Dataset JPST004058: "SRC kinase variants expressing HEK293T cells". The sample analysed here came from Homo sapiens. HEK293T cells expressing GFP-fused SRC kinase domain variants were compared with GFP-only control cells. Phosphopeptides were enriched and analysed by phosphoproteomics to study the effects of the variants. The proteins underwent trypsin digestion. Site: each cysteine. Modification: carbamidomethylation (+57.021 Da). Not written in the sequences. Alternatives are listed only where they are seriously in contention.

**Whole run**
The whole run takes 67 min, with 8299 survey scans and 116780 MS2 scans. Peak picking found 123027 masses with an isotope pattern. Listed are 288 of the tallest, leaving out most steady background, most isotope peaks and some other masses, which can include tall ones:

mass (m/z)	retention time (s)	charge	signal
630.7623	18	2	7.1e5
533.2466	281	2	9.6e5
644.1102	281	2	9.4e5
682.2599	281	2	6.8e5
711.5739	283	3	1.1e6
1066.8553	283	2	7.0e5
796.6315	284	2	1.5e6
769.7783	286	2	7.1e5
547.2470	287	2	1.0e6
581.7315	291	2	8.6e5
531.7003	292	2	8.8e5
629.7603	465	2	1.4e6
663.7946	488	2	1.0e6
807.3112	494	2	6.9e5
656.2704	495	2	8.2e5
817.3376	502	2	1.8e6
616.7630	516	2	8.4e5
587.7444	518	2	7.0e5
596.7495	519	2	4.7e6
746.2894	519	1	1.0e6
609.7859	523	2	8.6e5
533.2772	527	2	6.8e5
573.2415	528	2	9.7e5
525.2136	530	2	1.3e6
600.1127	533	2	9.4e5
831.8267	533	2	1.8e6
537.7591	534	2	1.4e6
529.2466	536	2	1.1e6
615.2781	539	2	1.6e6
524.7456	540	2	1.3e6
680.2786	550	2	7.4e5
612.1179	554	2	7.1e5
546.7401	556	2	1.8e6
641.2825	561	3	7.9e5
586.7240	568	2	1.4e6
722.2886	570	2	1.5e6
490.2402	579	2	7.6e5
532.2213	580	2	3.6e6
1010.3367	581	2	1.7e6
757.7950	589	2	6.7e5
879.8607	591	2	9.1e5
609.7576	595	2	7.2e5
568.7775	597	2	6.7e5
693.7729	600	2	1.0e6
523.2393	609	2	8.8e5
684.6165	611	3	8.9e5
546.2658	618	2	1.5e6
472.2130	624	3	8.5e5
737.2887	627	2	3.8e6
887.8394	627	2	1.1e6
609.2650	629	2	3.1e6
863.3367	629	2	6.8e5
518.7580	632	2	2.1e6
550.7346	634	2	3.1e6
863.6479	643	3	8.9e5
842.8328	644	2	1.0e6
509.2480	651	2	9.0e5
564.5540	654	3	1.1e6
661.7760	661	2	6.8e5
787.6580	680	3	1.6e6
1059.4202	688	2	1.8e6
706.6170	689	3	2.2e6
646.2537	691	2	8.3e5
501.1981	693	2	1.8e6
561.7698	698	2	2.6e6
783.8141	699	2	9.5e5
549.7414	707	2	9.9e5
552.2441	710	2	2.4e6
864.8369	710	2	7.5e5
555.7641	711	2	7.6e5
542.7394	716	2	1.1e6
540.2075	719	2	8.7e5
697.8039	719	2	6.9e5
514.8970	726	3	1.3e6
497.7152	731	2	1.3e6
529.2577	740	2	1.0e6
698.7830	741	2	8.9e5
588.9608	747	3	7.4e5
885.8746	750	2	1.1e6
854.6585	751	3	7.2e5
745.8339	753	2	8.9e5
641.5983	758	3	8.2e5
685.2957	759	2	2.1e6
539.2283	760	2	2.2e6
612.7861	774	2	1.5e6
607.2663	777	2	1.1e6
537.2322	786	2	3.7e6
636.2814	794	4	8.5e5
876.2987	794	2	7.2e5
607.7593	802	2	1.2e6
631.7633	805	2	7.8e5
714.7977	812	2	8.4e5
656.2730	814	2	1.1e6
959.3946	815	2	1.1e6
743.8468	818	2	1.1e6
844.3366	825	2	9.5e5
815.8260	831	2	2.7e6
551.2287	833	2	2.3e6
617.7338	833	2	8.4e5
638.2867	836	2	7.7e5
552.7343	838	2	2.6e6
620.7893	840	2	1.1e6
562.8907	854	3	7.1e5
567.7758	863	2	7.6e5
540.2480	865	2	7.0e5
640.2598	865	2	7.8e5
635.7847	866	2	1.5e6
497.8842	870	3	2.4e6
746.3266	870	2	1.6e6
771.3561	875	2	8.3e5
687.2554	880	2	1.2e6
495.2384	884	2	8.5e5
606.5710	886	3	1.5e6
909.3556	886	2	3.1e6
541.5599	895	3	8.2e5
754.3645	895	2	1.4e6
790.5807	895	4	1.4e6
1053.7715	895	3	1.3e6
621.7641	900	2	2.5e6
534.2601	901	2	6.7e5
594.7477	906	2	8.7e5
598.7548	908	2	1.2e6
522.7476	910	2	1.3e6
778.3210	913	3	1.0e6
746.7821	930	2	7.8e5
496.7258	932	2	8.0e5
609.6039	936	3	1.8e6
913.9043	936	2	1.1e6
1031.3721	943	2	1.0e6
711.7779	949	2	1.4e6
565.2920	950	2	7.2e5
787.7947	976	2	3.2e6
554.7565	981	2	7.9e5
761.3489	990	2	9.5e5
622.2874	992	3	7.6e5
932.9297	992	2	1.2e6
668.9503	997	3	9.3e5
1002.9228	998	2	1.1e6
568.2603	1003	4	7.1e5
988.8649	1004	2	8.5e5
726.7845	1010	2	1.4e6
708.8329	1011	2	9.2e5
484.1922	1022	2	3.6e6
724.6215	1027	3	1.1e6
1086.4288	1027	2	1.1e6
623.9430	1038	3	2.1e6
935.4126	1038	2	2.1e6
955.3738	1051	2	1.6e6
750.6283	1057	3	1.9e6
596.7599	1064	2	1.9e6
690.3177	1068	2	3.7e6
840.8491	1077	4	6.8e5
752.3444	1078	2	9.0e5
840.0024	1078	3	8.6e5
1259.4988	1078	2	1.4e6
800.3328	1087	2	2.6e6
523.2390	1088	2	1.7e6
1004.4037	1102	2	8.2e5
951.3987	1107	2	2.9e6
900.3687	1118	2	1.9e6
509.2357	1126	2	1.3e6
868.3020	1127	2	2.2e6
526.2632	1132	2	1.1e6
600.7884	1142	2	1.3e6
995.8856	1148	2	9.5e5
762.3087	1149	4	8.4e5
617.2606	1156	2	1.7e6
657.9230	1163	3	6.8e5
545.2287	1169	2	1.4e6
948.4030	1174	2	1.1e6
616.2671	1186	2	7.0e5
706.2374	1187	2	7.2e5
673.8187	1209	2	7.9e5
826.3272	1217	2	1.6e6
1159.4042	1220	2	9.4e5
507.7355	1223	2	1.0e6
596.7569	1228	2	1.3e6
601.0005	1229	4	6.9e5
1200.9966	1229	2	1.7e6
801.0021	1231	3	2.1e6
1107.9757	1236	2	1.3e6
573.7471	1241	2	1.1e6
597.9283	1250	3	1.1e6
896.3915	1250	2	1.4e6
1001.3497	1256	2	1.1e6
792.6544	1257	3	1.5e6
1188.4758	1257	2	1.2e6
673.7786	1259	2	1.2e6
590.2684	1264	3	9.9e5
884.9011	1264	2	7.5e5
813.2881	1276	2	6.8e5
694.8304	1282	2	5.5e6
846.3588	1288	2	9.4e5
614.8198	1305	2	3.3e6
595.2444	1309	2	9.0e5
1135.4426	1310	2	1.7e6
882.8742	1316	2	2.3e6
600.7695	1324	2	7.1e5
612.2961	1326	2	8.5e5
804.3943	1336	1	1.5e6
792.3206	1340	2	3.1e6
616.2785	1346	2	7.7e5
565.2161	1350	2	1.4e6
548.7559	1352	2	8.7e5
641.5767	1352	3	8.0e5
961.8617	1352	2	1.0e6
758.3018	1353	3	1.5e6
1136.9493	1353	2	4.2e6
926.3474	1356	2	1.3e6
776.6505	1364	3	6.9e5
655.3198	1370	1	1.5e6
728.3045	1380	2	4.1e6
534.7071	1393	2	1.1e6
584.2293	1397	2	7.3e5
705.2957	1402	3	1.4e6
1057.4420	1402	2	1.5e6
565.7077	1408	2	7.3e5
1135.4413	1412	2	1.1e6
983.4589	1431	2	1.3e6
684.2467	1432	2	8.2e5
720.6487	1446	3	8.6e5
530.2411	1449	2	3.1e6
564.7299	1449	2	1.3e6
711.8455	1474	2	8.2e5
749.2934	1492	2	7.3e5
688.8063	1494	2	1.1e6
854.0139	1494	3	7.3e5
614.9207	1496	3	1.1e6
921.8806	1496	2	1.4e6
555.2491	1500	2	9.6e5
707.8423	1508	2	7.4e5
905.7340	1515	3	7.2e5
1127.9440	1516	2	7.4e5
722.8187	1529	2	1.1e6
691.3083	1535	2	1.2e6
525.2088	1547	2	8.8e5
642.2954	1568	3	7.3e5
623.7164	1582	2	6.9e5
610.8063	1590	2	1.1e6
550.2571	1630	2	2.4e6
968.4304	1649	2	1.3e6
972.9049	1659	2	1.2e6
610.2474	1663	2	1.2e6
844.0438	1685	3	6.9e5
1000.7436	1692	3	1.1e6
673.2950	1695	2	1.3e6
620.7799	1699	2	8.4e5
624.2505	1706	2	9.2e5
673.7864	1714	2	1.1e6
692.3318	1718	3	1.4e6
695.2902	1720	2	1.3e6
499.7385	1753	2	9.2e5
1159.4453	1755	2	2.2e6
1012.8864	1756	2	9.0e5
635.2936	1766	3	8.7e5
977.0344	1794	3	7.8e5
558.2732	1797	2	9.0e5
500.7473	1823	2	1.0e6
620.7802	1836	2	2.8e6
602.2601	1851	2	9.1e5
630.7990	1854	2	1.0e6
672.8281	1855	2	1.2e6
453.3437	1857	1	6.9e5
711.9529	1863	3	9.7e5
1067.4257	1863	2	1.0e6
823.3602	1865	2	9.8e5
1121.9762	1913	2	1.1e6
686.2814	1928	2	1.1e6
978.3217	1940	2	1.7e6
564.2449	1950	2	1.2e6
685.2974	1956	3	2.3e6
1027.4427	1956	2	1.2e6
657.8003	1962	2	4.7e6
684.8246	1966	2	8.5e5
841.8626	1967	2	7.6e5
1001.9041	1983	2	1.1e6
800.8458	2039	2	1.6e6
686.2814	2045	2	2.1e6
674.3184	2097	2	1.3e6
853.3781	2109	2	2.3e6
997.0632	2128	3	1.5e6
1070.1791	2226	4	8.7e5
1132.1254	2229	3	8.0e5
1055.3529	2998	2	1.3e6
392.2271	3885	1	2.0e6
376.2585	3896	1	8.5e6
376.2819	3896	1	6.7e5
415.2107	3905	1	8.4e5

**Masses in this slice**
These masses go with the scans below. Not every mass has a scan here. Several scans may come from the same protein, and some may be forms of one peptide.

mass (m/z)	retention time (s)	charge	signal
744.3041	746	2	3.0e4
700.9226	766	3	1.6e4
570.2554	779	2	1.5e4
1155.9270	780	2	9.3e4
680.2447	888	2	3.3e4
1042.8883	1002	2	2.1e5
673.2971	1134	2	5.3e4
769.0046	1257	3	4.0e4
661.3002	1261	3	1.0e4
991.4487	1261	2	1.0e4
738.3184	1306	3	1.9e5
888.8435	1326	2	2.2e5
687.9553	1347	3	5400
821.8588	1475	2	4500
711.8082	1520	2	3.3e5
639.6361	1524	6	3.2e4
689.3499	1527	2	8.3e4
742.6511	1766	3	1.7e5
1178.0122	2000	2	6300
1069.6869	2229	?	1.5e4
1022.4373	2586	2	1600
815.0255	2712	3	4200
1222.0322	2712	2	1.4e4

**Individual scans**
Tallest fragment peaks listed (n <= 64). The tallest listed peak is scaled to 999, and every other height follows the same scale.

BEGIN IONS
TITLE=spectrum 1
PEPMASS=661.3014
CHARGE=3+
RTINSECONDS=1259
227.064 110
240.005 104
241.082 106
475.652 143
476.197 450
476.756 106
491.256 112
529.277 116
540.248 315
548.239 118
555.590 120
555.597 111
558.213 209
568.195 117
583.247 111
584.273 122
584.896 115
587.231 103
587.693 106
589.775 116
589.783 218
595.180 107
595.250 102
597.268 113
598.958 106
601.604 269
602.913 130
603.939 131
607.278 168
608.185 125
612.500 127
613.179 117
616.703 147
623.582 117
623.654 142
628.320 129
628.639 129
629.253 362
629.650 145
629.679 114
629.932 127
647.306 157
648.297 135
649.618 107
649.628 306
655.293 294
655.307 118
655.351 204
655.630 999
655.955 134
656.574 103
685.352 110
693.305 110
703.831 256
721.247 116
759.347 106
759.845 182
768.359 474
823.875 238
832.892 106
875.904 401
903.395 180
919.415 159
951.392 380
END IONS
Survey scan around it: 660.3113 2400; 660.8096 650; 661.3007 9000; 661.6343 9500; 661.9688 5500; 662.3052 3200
Peptide: SGSSQELDVKPSAS[Phospho]PQER [95%]
Identified fragments: 476.197 -> y8 2+, 491.256 -> y9-H3PO4 2+, 529.277 -> y4, 540.248 -> y9 2+, 558.213 -> b6-H2O, 584.273 -> y15 3+, 589.783 -> y10 2+, 628.639 -> precursor-H3PO4 3+, 647.306 -> y11 2+, 655.293 -> precursor-H2O 3+, 655.630 -> precursor-NH3 3+, 703.831 -> y12 2+, 759.347 -> y13-H2O 2+, 759.845 -> y13-NH3 2+, 768.359 -> y13 2+, 823.875 -> y14-NH3 2+, 875.904 -> y15 2+, 903.395 -> b9, 919.415 -> y16 2+, 951.392 -> y8

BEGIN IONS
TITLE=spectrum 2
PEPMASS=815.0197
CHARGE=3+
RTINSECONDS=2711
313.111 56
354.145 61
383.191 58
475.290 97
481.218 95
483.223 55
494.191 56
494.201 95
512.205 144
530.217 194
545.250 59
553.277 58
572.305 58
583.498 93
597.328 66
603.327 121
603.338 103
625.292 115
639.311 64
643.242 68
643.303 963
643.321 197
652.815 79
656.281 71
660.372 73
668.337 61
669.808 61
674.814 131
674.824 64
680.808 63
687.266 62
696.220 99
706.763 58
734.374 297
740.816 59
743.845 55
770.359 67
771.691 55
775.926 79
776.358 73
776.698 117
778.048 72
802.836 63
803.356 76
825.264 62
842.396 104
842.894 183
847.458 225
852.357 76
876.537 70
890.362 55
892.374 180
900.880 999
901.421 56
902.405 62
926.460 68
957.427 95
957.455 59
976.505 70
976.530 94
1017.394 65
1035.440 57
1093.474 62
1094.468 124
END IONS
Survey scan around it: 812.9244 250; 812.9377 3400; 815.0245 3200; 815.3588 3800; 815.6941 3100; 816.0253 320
Peptide: EQNSALPTS[Phospho]SQDEELMEVVEK [40%]; alternatively EQNSALPTSS[Phospho]QDEELMEVVEK [35%]; alternatively EQNSALPT[Phospho]SSQDEELMEVVEK [15%]
Positional isomers that this scan does not fully resolve.
Identified fragments for the leading candidate: 354.145 -> b3-H2O, 512.205 -> b5-H2O, 530.217 -> b5, 553.277 -> y9 2+, 603.338 -> y5, 625.292 -> b6-H2O, 643.303 -> b6, 674.814 -> y11 2+, 696.220 -> int PTS[Phospho]SQD, 734.374 -> y6, 803.356 -> y14-H3PO4 2+, 847.458 -> y7, 852.357 -> y14 2+, 892.374 -> y15-NH3 2+, 900.880 -> y15 2+, 957.427 -> y16 2+, 976.505 -> y8, 1093.474 -> y19 2+

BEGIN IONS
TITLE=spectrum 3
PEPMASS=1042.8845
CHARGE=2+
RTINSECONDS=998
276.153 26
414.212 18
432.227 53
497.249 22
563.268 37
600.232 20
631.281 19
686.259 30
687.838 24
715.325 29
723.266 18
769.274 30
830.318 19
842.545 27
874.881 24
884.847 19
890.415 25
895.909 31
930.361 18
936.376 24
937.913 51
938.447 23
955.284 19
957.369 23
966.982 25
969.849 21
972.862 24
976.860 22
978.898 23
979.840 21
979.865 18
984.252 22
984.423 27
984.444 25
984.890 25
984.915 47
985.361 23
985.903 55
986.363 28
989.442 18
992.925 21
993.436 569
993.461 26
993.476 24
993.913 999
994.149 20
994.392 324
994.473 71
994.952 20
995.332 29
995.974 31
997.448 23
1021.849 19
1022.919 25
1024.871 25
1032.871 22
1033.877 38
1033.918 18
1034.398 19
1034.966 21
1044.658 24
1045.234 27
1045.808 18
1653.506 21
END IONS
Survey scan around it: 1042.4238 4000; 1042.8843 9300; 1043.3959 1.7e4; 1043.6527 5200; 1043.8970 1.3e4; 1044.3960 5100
Peptide: DGS[Phospho]GTPSRHS[Phospho]LSGSS[Phospho]PGMK [15%]; alternatively DGS[Phospho]GT[Phospho]PSRHSLSGSS[Phospho]PGMK [10%]; alternatively DGSGT[Phospho]PSRHS[Phospho]LSGSS[Phospho]PGMK [5%]; alternatively DGS[Phospho]GTPS[Phospho]RHSLSGSS[Phospho]PGMK [5%]; alternatively anything else [65%]
Positional isomers that this scan does not fully resolve.
Identified fragments for the leading candidate: 432.227 -> y4, 686.259 -> y6, 830.318 -> y8, 936.376 -> y18-H3PO4 2+, 957.369 -> b9-H2O, 976.860 -> y18-NH3 2+, 985.361 -> y18 2+, 1033.877 -> precursor-H2O 2+, 1653.506 -> b15

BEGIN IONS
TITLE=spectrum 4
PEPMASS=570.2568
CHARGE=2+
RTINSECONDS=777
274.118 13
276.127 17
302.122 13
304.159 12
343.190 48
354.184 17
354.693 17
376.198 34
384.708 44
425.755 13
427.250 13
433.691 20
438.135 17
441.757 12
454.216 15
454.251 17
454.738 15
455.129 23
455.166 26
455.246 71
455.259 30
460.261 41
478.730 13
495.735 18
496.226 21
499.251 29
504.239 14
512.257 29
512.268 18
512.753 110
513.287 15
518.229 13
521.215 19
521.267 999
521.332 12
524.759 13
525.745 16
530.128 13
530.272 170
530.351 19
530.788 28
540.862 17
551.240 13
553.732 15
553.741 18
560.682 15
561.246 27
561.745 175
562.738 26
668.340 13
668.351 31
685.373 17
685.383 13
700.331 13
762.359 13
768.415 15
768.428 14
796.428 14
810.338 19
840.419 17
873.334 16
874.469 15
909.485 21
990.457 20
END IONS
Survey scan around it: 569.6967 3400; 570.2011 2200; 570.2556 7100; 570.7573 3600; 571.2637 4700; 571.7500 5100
Peptide: CLT[Phospho]PQRER [95%]
Identified fragments: 274.118 -> b2, 304.159 -> y2, 343.190 -> y5 2+, 384.708 -> y6-H3PO4 2+, 433.691 -> y6 2+, 454.216 -> b4-H3PO4, 455.129 -> b3, 460.261 -> y3, 521.267 -> precursor-H3PO4 2+, 561.246 -> precursor-H2O 2+, 561.745 -> precursor-NH3 2+, 668.351 -> y5-NH3, 685.373 -> y5, 768.415 -> y6-H3PO4

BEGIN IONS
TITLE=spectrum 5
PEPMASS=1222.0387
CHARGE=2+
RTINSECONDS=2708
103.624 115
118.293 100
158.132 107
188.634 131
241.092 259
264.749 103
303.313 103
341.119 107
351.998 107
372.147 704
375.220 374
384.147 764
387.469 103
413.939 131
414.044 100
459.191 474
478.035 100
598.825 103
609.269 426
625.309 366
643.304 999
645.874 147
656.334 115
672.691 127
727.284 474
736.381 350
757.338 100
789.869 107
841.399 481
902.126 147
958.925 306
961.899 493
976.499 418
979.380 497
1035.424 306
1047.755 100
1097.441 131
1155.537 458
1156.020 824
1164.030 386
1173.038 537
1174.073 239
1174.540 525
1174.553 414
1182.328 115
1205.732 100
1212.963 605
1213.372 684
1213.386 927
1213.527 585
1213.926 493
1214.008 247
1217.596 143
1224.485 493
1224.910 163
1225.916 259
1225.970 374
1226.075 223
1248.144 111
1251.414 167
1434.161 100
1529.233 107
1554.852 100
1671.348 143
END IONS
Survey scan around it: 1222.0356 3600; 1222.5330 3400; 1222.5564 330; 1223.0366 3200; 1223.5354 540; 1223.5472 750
Peptide: EQNSALPTSS[Phospho]QDEELMEVVEK [40%]; alternatively EQNSALPTS[Phospho]SQDEELMEVVEK [25%]; alternatively EQNSALPT[Phospho]SSQDEELMEVVEK [20%]; alternatively anything else [15%]
Positional isomers that this scan does not fully resolve.
Identified fragments for the leading candidate: 372.147 -> b3, 375.220 -> y3, 459.191 -> b4, 643.304 -> b6, 841.399 -> b8, 976.499 -> y8, 1173.038 -> precursor-H3PO4 2+, 1213.527 -> precursor-NH3 2+

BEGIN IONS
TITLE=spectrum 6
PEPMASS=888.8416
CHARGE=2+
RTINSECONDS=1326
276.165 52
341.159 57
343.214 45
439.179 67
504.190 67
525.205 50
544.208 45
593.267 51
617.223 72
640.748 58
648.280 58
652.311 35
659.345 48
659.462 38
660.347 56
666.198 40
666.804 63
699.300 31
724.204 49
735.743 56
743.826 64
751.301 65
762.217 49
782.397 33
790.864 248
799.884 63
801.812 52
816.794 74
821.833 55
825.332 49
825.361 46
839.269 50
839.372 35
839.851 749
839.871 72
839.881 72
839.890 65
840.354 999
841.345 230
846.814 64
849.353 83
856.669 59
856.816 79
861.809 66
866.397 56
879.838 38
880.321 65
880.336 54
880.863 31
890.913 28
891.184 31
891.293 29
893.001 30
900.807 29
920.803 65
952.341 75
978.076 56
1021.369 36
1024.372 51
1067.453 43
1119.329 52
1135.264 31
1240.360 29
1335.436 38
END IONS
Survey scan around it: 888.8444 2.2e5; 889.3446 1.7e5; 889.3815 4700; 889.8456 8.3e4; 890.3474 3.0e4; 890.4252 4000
Peptide: S[Phospho]SGHSSSELS[Phospho]PDAVEK [40%]; alternatively SSGHS[Phospho]SSELS[Phospho]PDAVEK [30%]; alternatively SSGHSS[Phospho]SELS[Phospho]PDAVEK [10%]; alternatively SSGHSSS[Phospho]ELS[Phospho]PDAVEK [10%]; alternatively anything else [10%]
Positional isomers that this scan does not fully resolve.
Identified fragments for the leading candidate: 525.205 -> b6-H3PO4, 617.223 -> b12-H3PO4 2+, 666.198 -> b12 2+, 825.332 -> y7, 839.851 -> precursor-H3PO4 2+, 879.838 -> precursor-H2O 2+, 880.321 -> precursor-NH3 2+, 880.336 -> precursor-H2O 2+ 13C, 952.341 -> b9, 1021.369 -> b10-H3PO4, 1067.453 -> y9, 1119.329 -> b10

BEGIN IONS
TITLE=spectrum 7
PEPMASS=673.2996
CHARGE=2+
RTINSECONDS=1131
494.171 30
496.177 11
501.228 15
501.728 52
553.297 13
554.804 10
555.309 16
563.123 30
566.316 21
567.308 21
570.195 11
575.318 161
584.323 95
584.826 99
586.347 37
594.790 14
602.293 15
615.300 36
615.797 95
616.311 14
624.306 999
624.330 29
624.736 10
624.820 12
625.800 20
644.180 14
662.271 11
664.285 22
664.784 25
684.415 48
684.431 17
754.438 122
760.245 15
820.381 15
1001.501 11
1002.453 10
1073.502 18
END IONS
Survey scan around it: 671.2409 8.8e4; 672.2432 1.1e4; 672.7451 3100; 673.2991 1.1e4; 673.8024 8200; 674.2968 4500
Peptide: S[Phospho]RTS[Phospho]PAPWKR [70%]; alternatively SRT[Phospho]S[Phospho]PAPWKR [15%]; alternatively anything else [15%]
Positional isomers that this scan does not fully resolve.
Identified fragments for the leading candidate: 494.171 -> b4-H3PO4, 586.347 -> y4, 624.306 -> precursor-H3PO4 2+, 662.271 -> b6-H3PO4, 664.285 -> precursor-H2O 2+, 664.784 -> precursor-NH3 2+, 754.438 -> y6, 760.245 -> b6, 1073.502 -> b9-H3PO4

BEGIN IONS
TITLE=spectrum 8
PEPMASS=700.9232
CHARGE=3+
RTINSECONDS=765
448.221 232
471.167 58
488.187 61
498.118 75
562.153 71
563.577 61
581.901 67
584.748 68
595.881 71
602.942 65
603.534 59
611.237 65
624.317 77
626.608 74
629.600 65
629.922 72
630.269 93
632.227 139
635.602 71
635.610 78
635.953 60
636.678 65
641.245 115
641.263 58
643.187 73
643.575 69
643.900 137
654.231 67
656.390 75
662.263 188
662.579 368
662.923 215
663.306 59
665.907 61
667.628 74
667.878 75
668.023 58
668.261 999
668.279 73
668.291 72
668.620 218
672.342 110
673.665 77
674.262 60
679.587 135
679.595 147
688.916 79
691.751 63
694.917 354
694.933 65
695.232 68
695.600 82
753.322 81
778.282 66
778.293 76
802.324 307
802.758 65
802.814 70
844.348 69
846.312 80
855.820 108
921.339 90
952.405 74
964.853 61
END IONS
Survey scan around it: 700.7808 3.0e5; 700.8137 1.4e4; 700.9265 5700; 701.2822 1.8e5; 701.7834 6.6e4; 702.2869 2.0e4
Peptide: DGSGT[Phospho]PSRHS[Phospho]LSGSS[Phospho]PGM[Oxidation]K [15%]; alternatively DGSGT[Phospho]PSRHSLS[Phospho]GSS[Phospho]PGM[Oxidation]K [15%]; alternatively DGSGT[Phospho]PSRHS[Phospho]LS[Phospho]GSSPGM[Oxidation]K [10%]; alternatively DGSGT[Phospho]PSRHS[Phospho]LSGS[Phospho]SPGM[Oxidation]K [5%]; alternatively anything else [55%]
Positional isomers that this scan does not fully resolve.
Identified fragments for the leading candidate: 448.221 -> y4, 488.187 -> b9 2+, 498.118 -> b5, 632.227 -> y11 2+, 643.575 -> y17 3+, 662.579 -> y18 3+, 668.261 -> precursor-H3PO4 3+, 679.587 -> precursor-CH4SO 3+, 691.751 -> b13-NH3 2+, 694.917 -> precursor-H2O 3+, 753.322 -> y14-H3PO4 2+, 778.282 -> b15-H3PO4 2+, 802.324 -> y14 2+, 846.312 -> y8, 921.339 -> y16 2+, 964.853 -> y17 2+

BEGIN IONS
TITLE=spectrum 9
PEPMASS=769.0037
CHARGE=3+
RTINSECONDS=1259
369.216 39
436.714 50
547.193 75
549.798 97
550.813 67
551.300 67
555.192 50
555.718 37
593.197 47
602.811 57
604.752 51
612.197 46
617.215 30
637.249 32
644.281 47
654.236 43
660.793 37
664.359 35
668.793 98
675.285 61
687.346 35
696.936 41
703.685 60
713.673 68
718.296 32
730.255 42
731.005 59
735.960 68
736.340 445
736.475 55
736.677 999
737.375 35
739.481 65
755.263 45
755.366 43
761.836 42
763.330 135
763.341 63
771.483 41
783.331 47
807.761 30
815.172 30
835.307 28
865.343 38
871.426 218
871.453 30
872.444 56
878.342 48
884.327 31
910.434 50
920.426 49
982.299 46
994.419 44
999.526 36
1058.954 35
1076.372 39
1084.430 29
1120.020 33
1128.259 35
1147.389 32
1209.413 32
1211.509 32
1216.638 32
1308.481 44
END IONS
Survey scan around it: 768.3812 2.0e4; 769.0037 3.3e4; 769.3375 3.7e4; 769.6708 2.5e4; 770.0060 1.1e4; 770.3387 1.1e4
Peptide: S[Phospho]RSGSS[Phospho]QELDVKPSASPQER [40%]; alternatively SRS[Phospho]GSS[Phospho]QELDVKPSASPQER [15%]; alternatively SRSGS[Phospho]S[Phospho]QELDVKPSASPQER [15%]; alternatively S[Phospho]RSGS[Phospho]SQELDVKPSASPQER [5%]; alternatively anything else [25%]
Positional isomers that this scan does not fully resolve.
Identified fragments for the leading candidate: 549.798 -> y10 2+, 555.192 -> b5, 604.752 -> b11-H3PO4 2+, 668.793 -> b12-H3PO4 2+, 687.346 -> y6, 736.340 -> precursor-H3PO4 3+, 736.677 -> precursor-H3PO4 3+ 13C, 763.330 -> precursor-NH3 3+, 871.426 -> y8, 999.526 -> y9

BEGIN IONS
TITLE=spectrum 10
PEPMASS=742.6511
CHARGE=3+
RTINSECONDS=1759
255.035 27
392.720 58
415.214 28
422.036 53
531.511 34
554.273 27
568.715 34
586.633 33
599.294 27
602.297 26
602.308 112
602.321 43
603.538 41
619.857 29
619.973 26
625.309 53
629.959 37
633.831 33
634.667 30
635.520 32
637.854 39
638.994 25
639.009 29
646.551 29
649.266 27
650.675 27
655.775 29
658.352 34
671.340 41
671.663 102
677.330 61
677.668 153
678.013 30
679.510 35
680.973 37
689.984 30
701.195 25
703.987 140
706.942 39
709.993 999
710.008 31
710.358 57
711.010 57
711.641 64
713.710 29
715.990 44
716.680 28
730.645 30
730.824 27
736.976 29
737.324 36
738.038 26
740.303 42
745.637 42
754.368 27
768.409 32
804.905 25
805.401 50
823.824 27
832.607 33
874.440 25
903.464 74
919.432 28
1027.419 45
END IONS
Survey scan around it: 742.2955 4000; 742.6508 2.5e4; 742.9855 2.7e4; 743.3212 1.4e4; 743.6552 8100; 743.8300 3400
Peptide: S[Phospho]SS[Phospho]PVTELASRS[Phospho]PIRQDR [20%]; alternatively SS[Phospho]S[Phospho]PVTELASRS[Phospho]PIRQDR [15%]; alternatively anything else [65%]
Positional isomers that this scan does not fully resolve.
Identified fragments for the leading candidate: 255.035 -> b2, 392.720 -> y6 2+, 415.214 -> int TELA, 422.036 -> b3, 554.273 -> y8 2+, 602.308 -> y15 3+, 701.195 -> b6-H2O, 709.993 -> precursor-H3PO4 3+, 736.976 -> precursor-NH3 3+, 754.368 -> y12 2+, 804.905 -> y13 2+

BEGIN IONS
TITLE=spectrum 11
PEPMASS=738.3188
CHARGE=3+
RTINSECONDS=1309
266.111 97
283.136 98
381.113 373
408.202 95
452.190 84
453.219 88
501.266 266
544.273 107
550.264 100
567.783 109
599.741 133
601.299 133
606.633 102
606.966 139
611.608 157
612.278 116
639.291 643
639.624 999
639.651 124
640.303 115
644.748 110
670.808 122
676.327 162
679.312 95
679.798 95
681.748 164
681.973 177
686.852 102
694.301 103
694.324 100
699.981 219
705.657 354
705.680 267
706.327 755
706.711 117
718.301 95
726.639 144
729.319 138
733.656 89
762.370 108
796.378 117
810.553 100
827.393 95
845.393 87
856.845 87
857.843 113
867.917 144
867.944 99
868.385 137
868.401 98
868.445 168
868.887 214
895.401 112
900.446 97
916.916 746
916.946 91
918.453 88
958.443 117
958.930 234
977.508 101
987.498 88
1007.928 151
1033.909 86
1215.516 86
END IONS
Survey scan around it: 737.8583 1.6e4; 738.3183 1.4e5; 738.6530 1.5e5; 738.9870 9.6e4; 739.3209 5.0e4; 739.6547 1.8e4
Peptide: AQT[Phospho]PPGPSLSGS[Phospho]KSPCPQEK [45%]; alternatively AQT[Phospho]PPGPSLSGSKS[Phospho]PCPQEK [30%]; alternatively AQT[Phospho]PPGPSLS[Phospho]GSKSPCPQEK [5%]; alternatively AQT[Phospho]PPGPS[Phospho]LSGSKSPCPQEK [5%]
Positional isomers that this scan does not fully resolve.
Identified fragments for the leading candidate: 283.136 -> b3-H3PO4, 381.113 -> b3, 501.266 -> y4, 550.264 -> y10-H3PO4 2+, 611.608 -> y17 3+, 679.312 -> b14-H3PO4 2+, 705.657 -> precursor-H3PO4 3+, 845.393 -> y7, 856.845 -> b16 2+, 867.917 -> y17-H3PO4 2+, 868.385 -> y16 2+, 868.887 -> y16 2+ 13C, 916.916 -> y17 2+, 918.453 -> b10-H3PO4, 958.443 -> y18-H3PO4 2+, 1033.909 -> b19 2+

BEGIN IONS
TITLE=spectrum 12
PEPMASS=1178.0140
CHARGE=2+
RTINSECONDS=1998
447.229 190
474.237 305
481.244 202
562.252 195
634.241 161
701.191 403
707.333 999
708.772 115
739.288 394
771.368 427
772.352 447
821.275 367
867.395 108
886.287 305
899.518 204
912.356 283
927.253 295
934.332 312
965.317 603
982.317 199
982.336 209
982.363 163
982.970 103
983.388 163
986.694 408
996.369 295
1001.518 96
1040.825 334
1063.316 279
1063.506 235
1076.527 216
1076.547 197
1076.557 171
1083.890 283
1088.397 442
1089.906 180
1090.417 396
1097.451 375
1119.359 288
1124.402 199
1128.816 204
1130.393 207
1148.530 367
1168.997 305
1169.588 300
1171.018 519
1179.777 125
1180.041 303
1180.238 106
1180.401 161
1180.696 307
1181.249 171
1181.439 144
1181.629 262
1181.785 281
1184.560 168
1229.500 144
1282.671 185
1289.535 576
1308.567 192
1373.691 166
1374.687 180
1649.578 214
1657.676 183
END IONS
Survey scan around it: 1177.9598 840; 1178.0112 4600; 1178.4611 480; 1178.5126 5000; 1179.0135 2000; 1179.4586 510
Peptide: FQSDSSSY[Phospho]PTVDSNSLLGQSR [80%]; alternatively anything else [20%]
Identified fragments: 447.229 -> y4, 634.241 -> b6-H2O, 739.288 -> b7, 982.317 -> b8, 1076.527 -> y10, 1168.997 -> precursor-H2O 2+, 1180.401 -> b10, 1373.691 -> y13, 1374.687 -> y13 13C

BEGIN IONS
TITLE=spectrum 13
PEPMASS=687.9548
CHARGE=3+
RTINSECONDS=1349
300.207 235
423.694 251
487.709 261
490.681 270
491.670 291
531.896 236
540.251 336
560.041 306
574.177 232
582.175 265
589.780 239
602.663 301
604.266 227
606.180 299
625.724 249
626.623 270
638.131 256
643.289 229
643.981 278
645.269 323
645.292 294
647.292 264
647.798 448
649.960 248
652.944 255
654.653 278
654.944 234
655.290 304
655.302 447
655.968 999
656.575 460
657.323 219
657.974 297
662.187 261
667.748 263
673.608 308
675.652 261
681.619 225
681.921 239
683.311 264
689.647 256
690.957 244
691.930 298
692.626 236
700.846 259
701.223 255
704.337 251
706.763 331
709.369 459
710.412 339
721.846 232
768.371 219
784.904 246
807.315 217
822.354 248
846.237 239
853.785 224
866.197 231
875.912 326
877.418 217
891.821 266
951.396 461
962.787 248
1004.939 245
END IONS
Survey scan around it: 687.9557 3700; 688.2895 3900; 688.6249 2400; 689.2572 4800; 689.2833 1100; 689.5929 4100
Peptide: S[Phospho]GSSQELDVKPSAS[Phospho]PQER [40%]; alternatively SGS[Phospho]SQELDVKPSAS[Phospho]PQER [30%]; alternatively SGSS[Phospho]QELDVKPSAS[Phospho]PQER [15%]; alternatively anything else [15%]
Positional isomers that this scan does not fully resolve.
Identified fragments for the leading candidate: 540.251 -> y9 2+, 589.780 -> y10 2+, 647.292 -> y11 2+, 655.302 -> precursor-H3PO4 3+, 768.371 -> y13 2+, 807.315 -> b15-NH3 2+, 875.912 -> y15 2+, 951.396 -> y8

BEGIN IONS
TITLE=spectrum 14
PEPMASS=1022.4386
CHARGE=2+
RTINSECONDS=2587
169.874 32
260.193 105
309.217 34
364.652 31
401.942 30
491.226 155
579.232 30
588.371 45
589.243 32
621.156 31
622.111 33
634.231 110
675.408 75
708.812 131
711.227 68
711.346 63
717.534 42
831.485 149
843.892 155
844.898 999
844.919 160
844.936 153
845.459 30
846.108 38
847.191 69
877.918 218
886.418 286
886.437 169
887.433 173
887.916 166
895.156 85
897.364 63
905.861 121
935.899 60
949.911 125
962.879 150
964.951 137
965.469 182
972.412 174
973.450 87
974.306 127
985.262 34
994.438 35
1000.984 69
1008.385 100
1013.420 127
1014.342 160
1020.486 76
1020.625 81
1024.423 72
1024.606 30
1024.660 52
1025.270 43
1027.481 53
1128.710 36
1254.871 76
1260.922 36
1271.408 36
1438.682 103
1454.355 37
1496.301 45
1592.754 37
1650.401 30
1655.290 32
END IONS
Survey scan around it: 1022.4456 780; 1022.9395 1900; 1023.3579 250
Peptide: SST[Phospho]PPGES[Phospho]YFGVSSLQLK [55%]; alternatively S[Phospho]STPPGES[Phospho]YFGVSSLQLK [20%]; alternatively SST[Phospho]PPGESY[Phospho]FGVSSLQLK [10%]; alternatively anything else [15%]
Positional isomers that this scan does not fully resolve.
Identified fragments for the leading candidate: 260.193 -> y2, 588.371 -> y5, 675.408 -> y6, 831.485 -> y8, 844.898 -> y15 2+, 886.418 -> y16-H3PO4 2+, 973.450 -> precursor-H3PO4 2+, 1013.420 -> precursor-H2O 2+

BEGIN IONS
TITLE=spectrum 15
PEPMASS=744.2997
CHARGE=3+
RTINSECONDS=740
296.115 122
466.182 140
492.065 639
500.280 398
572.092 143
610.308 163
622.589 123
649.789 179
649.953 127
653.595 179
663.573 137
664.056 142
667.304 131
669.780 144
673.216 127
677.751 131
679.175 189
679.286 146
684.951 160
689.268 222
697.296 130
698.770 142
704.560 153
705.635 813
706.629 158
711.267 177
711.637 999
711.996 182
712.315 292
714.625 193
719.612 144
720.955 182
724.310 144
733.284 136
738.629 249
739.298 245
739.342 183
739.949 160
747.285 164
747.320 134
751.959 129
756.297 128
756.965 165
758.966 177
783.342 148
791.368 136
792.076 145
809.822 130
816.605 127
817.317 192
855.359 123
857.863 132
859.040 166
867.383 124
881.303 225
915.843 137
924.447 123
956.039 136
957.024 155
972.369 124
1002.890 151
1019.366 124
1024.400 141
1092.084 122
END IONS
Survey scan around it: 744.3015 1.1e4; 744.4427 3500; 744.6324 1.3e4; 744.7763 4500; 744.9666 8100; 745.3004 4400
Peptide: GQSQTS[Phospho]PDHRSDTSS[Phospho]PEVR [35%]; alternatively GQSQTSPDHRS[Phospho]DTSS[Phospho]PEVR [20%]; alternatively GQSQT[Phospho]SPDHRSDTSS[Phospho]PEVR [10%]; alternatively GQS[Phospho]QTSPDHRSDTSS[Phospho]PEVR [5%]; alternatively anything else [30%]
Positional isomers that this scan does not fully resolve.
Identified fragments for the leading candidate: 500.280 -> y4, 653.595 -> y16 3+, 711.637 -> precursor-H3PO4 3+, 724.310 -> y12-H2O 2+, 738.629 -> precursor-NH3 3+, 739.298 -> b13 2+, 817.317 -> b15-H3PO4 2+, 855.359 -> y7, 881.303 -> b8, 915.843 -> y15 2+

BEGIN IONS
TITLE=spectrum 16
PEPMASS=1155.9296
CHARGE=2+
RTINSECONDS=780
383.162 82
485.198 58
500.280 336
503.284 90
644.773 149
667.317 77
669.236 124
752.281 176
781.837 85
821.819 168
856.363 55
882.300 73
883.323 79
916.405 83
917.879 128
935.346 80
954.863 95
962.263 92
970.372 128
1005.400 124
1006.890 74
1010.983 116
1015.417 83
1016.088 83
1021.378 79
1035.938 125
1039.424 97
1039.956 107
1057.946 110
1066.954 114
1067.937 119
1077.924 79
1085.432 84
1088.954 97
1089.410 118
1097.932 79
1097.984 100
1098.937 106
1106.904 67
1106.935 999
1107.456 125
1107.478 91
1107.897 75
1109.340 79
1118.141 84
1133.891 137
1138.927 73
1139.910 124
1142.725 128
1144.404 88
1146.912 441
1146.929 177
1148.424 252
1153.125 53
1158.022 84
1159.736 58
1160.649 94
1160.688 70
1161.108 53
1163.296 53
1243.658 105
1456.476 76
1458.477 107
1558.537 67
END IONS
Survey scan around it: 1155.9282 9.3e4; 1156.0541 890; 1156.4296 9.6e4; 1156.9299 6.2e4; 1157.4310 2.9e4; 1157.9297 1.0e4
Peptide: GQSQTS[Phospho]PDHRS[Phospho]DTSS[Phospho]PEVR [30%]; alternatively GQSQTS[Phospho]PDHRS[Phospho]DTS[Phospho]SPEVR [5%]; alternatively anything else [65%]
Positional isomers that this scan does not fully resolve.
Identified fragments for the leading candidate: 383.162 -> b4-H2O, 485.198 -> b5-NH3, 500.280 -> y4, 669.236 -> b6, 821.819 -> y13 2+, 970.372 -> y8, 1039.424 -> y9-H3PO4, 1106.935 -> precursor-H3PO4 2+, 1146.912 -> precursor-H2O 2+, 1456.476 -> b12

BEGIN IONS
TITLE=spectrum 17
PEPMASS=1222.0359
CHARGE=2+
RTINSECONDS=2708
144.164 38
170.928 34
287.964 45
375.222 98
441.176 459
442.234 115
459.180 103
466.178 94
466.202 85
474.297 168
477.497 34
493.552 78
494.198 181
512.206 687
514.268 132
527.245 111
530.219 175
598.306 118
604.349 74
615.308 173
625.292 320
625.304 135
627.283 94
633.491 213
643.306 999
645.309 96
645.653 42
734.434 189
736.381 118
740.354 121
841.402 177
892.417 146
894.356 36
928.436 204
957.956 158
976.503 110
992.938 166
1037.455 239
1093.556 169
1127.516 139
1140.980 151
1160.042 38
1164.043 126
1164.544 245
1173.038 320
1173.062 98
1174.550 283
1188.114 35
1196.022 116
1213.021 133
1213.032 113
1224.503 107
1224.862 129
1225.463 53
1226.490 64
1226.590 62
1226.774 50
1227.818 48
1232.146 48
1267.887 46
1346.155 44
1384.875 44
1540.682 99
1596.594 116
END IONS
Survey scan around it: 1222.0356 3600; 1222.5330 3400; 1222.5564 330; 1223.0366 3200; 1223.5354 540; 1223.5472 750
Peptide: EQNSALPTSS[Phospho]QDEELMEVVEK [45%]; alternatively EQNSALPTS[Phospho]SQDEELMEVVEK [35%]; alternatively EQNSALPT[Phospho]SSQDEELMEVVEK [15%]
Positional isomers that this scan does not fully resolve.
Identified fragments for the leading candidate: 375.222 -> y3, 441.176 -> b4-H2O, 459.180 -> b4, 474.297 -> y4, 512.206 -> b5-H2O, 530.219 -> b5, 615.308 -> a6, 625.292 -> b6-H2O, 643.306 -> b6, 740.354 -> b7, 841.402 -> b8, 928.436 -> b9, 976.503 -> y8, 992.938 -> y17 2+, 1173.038 -> precursor-H3PO4 2+, 1213.032 -> precursor-H2O 2+, 1596.594 -> b14

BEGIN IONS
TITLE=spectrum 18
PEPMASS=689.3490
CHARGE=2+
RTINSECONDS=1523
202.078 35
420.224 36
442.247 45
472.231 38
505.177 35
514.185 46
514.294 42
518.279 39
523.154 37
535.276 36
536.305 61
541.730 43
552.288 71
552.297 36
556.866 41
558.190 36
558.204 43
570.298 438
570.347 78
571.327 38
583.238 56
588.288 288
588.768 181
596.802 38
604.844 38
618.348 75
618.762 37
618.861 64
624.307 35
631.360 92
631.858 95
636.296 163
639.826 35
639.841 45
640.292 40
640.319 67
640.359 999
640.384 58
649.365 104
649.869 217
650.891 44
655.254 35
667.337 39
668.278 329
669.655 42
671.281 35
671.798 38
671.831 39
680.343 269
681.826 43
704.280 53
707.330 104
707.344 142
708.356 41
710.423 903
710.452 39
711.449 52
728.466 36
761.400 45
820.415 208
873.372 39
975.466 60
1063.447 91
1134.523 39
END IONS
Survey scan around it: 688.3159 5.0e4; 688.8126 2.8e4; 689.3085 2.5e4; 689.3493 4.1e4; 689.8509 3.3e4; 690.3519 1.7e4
Peptide: VSGRTS[Phospho]PPLLDR [80%]; alternatively VS[Phospho]GRTSPPLLDR [5%]; alternatively anything else [15%]
Positional isomers that this scan does not fully resolve.
Identified fragments for the leading candidate: 536.305 -> int PPLLD, 570.298 -> b6-H3PO4, 639.826 -> y11 2+, 640.359 -> precursor-H3PO4 2+, 668.278 -> b6, 680.343 -> precursor-H2O 2+, 710.423 -> y6, 975.466 -> b9

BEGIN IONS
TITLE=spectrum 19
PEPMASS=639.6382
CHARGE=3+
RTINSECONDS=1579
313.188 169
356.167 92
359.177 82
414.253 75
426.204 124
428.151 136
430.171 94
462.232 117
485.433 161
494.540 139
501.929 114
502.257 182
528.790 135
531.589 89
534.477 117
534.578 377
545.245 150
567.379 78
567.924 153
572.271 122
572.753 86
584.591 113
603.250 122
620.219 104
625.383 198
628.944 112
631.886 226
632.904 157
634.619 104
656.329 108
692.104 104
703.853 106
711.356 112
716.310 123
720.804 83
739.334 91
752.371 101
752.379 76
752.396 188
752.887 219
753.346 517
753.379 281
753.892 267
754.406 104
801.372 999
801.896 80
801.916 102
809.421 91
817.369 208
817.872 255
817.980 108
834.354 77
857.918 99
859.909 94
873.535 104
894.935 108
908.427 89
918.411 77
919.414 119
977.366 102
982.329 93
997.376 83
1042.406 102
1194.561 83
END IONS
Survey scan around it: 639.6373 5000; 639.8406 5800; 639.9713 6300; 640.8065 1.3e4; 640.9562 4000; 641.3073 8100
Peptide: MALPPQEDATAS[Phospho]PPRQK [80%]; alternatively MALPPQEDAT[Phospho]ASPPRQK [10%]
Positional isomers that this scan does not fully resolve.
Identified fragments for the leading candidate: 313.188 -> y5 2+, 414.253 -> y3-NH3, 534.578 -> y14 3+, 625.383 -> y5, 703.853 -> y13-H3PO4 2+, 752.379 -> y14-H3PO4 2+, 801.372 -> y14 2+, 857.918 -> y15 2+, 1194.561 -> b12-H3PO4

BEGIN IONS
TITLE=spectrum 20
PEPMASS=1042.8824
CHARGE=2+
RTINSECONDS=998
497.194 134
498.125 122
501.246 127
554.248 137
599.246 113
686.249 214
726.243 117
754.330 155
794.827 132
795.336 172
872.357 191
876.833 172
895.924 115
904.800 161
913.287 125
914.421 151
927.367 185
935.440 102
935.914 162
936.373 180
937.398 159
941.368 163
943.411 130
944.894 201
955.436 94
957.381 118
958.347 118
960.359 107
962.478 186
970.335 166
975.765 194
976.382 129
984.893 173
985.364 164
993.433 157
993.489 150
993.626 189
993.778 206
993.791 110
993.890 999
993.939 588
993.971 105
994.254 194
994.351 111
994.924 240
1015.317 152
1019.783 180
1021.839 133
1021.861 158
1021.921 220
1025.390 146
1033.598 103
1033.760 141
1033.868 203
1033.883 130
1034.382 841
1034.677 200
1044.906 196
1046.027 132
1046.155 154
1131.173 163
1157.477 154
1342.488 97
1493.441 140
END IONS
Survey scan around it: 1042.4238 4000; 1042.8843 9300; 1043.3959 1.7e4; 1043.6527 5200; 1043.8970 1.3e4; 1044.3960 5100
Peptide: DGS[Phospho]GTPSRHS[Phospho]LSGS[Phospho]SPGMK [10%]; alternatively DGS[Phospho]GTPSRHS[Phospho]LSGSS[Phospho]PGMK [10%]; alternatively DGSGT[Phospho]PSRHS[Phospho]LSGS[Phospho]SPGMK [5%]; alternatively DGSGT[Phospho]PSRHS[Phospho]LSGSS[Phospho]PGMK [5%]; alternatively anything else [70%]
Positional isomers that this scan does not fully resolve.
Identified fragments for the leading candidate: 497.194 -> b6-H3PO4, 498.125 -> b5, 501.246 -> y5-H2O, 686.249 -> y6, 726.243 -> y7-NH3, 936.373 -> y18-H3PO4 2+, 943.411 -> y9, 958.347 -> b9-NH3, 976.382 -> y18-H2O 2+, 985.364 -> y18 2+, 993.890 -> precursor-H3PO4 2+, 1033.883 -> precursor-H2O 2+, 1034.382 -> precursor-NH3 2+, 1157.477 -> b11-H3PO4, 1342.488 -> b12

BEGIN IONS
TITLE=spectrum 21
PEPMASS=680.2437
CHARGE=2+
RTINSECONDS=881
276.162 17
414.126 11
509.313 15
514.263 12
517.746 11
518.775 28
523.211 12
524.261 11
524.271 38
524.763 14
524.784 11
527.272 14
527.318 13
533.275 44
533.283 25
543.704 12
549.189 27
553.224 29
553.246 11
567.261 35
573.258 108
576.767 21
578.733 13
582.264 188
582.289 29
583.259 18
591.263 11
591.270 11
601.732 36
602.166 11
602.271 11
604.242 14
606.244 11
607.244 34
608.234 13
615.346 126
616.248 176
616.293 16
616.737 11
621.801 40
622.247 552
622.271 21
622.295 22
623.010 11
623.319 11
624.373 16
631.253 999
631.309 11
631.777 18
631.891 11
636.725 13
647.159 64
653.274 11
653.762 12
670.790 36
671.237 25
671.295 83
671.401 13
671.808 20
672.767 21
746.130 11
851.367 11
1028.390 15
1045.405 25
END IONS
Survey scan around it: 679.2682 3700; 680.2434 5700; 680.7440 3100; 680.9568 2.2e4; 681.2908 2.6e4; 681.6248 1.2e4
Peptide: SS[Phospho]RS[Phospho]S[Phospho]PELTR [40%]; alternatively S[Phospho]SRS[Phospho]S[Phospho]PELTR [10%]; alternatively anything else [50%]
Positional isomers that this scan does not fully resolve.
Identified fragments for the leading candidate: 276.162 -> y2, 553.224 -> y8 2+, 615.346 -> y5, 631.253 -> precursor-H3PO4 2+, 636.725 -> y9 2+, 647.159 -> b5-H3PO4, 671.237 -> precursor-H2O 2+, 851.367 -> y7-H3PO4

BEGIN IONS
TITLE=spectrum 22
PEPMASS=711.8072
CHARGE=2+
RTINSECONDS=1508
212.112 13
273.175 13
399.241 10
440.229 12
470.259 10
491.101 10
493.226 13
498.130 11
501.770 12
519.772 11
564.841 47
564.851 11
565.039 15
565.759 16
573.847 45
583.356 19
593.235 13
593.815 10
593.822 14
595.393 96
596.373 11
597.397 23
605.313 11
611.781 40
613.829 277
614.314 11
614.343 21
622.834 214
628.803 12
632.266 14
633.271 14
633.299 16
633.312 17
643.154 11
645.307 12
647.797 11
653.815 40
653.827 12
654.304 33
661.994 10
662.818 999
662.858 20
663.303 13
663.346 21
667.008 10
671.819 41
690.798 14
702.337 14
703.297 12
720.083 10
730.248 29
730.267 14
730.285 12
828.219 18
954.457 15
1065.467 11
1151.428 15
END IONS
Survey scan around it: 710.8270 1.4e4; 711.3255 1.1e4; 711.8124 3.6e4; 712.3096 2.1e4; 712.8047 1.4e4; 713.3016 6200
Peptide: no reliable match

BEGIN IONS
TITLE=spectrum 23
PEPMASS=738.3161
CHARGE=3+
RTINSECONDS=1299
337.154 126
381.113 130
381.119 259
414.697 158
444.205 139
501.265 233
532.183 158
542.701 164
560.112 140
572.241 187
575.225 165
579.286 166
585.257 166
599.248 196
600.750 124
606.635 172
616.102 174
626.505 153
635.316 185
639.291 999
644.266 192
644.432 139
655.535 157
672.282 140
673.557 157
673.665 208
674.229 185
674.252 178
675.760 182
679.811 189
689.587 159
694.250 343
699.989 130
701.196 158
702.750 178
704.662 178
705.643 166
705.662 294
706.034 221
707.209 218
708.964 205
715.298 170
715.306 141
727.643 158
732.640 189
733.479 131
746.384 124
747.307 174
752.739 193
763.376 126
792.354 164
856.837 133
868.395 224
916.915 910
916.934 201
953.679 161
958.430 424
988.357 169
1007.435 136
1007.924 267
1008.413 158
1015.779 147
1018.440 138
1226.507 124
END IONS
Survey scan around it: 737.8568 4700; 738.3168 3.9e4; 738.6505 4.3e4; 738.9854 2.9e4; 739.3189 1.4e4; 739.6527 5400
Peptide: AQT[Phospho]PPGPSLSGSKS[Phospho]PCPQEK [60%]; alternatively AQT[Phospho]PPGPSLSGS[Phospho]KSPCPQEK [10%]; alternatively AQT[Phospho]PPGPSLS[Phospho]GSKSPCPQEK [5%]; alternatively AQT[Phospho]PPGPS[Phospho]LSGSKSPCPQEK [5%]
Positional isomers that this scan does not fully resolve.
Identified fragments for the leading candidate: 381.119 -> b3, 501.265 -> y4, 575.225 -> b5, 599.248 -> y10 2+, 644.266 -> y5-NH3, 705.662 -> precursor-H3PO4 3+, 732.640 -> precursor-NH3 3+, 856.837 -> b16 2+, 868.395 -> y16 2+, 916.915 -> y17 2+, 958.430 -> y18-H3PO4 2+, 1007.435 -> y18 2+

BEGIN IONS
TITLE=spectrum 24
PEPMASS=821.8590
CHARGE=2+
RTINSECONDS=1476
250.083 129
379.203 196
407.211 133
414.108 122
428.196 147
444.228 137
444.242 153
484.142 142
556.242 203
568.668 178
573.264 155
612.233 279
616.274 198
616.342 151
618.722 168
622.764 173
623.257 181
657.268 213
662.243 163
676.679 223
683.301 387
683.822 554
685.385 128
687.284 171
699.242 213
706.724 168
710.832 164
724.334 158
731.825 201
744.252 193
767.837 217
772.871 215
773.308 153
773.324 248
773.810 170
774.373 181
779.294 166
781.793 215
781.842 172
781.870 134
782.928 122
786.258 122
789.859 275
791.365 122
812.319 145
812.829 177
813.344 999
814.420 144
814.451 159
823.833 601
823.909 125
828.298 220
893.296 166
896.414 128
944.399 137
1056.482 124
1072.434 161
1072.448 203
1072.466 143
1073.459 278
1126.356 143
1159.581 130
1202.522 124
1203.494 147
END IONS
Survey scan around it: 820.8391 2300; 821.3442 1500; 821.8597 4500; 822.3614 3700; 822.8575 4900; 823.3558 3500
Peptide: CRS[Phospho]PGM[Oxidation]LEPLGSSR [60%]; alternatively anything else [40%]
Identified fragments: 484.142 -> b3, 616.342 -> y6, 772.871 -> precursor-H3PO4 2+, 789.859 -> precursor-CH4SO 2+, 813.344 -> precursor-NH3 2+, 1159.581 -> y11

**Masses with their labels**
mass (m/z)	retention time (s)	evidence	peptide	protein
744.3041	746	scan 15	GQSQTS[Phospho]PDHRSDTSS[Phospho]PEVR (only a guess)	SRRM2, if the peptide is right
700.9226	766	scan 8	DGSGT[Phospho]PSRHS[Phospho]LSGSS[Phospho]PGM[Oxidation]K (only a guess)	SRRM2, if the peptide is right
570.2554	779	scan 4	CLT[Phospho]PQRER	SRRM2
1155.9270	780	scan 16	GQSQTS[Phospho]PDHRS[Phospho]DTSS[Phospho]PEVR (only a guess)	SRRM2, if the peptide is right
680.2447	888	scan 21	SS[Phospho]RS[Phospho]S[Phospho]PELTR (only a guess)	SRRM2, if the peptide is right
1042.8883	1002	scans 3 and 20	DGS[Phospho]GTPSRHS[Phospho]LSGSS[Phospho]PGMK (only a guess)	SRRM2, if the peptide is right
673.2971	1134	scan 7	S[Phospho]RTS[Phospho]PAPWKR (site uncertain)	SRRM2
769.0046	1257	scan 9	S[Phospho]RSGSS[Phospho]QELDVKPSASPQER (only a guess)	SRRM2, if the peptide is right
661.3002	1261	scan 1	SGSSQELDVKPSAS[Phospho]PQER	SRRM2
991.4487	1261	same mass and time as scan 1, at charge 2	SGSSQELDVKPSAS[Phospho]PQER	SRRM2
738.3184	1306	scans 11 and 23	AQT[Phospho]PPGPSLSGSKS[Phospho]PCPQEK (site uncertain)	SRRM2
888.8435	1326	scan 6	S[Phospho]SGHSSSELS[Phospho]PDAVEK (site uncertain)	SRRM2
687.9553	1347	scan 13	S[Phospho]GSSQELDVKPSAS[Phospho]PQER (site uncertain)	SRRM2
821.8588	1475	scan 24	CRS[Phospho]PGM[Oxidation]LEPLGSSR (uncertain)	SRRM2, if the peptide is right
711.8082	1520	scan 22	unlabelled	-
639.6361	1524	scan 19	MALPPQEDATAS[Phospho]PPRQK (site uncertain)	SRRM2
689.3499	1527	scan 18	VSGRTS[Phospho]PPLLDR (site uncertain)	SRRM2
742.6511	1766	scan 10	S[Phospho]SS[Phospho]PVTELASRS[Phospho]PIRQDR (only a guess)	SRRM2, if the peptide is right
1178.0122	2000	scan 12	FQSDSSSY[Phospho]PTVDSNSLLGQSR (uncertain)	SRRM2, if the peptide is right
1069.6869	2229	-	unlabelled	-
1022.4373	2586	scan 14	SST[Phospho]PPGES[Phospho]YFGVSSLQLK (uncertain)	SRRM2, if the peptide is right
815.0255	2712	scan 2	EQNSALPTS[Phospho]SQDEELMEVVEK (site uncertain)	SRRM2
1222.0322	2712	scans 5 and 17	EQNSALPTSS[Phospho]QDEELMEVVEK (site uncertain)	SRRM2

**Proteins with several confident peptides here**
- Scans 1, 2, 4, 5, 6, 7, 11, 13, 17, 18, 19 and 23: 8 peptides of Serine/arginine repetitive matrix protein 2 (SRRM2, Q9UQ35). These scans cover residues 1001-1020, 1168-1184, 1224-1244, 1378-1393, 1509-1516, 1539-1556, 1854-1863 and 2393-2404 of its 2752 residues. Scans 3, 8, 9, 10, 12, 14, 15, 16, 20, 21 and 24 may belong here too.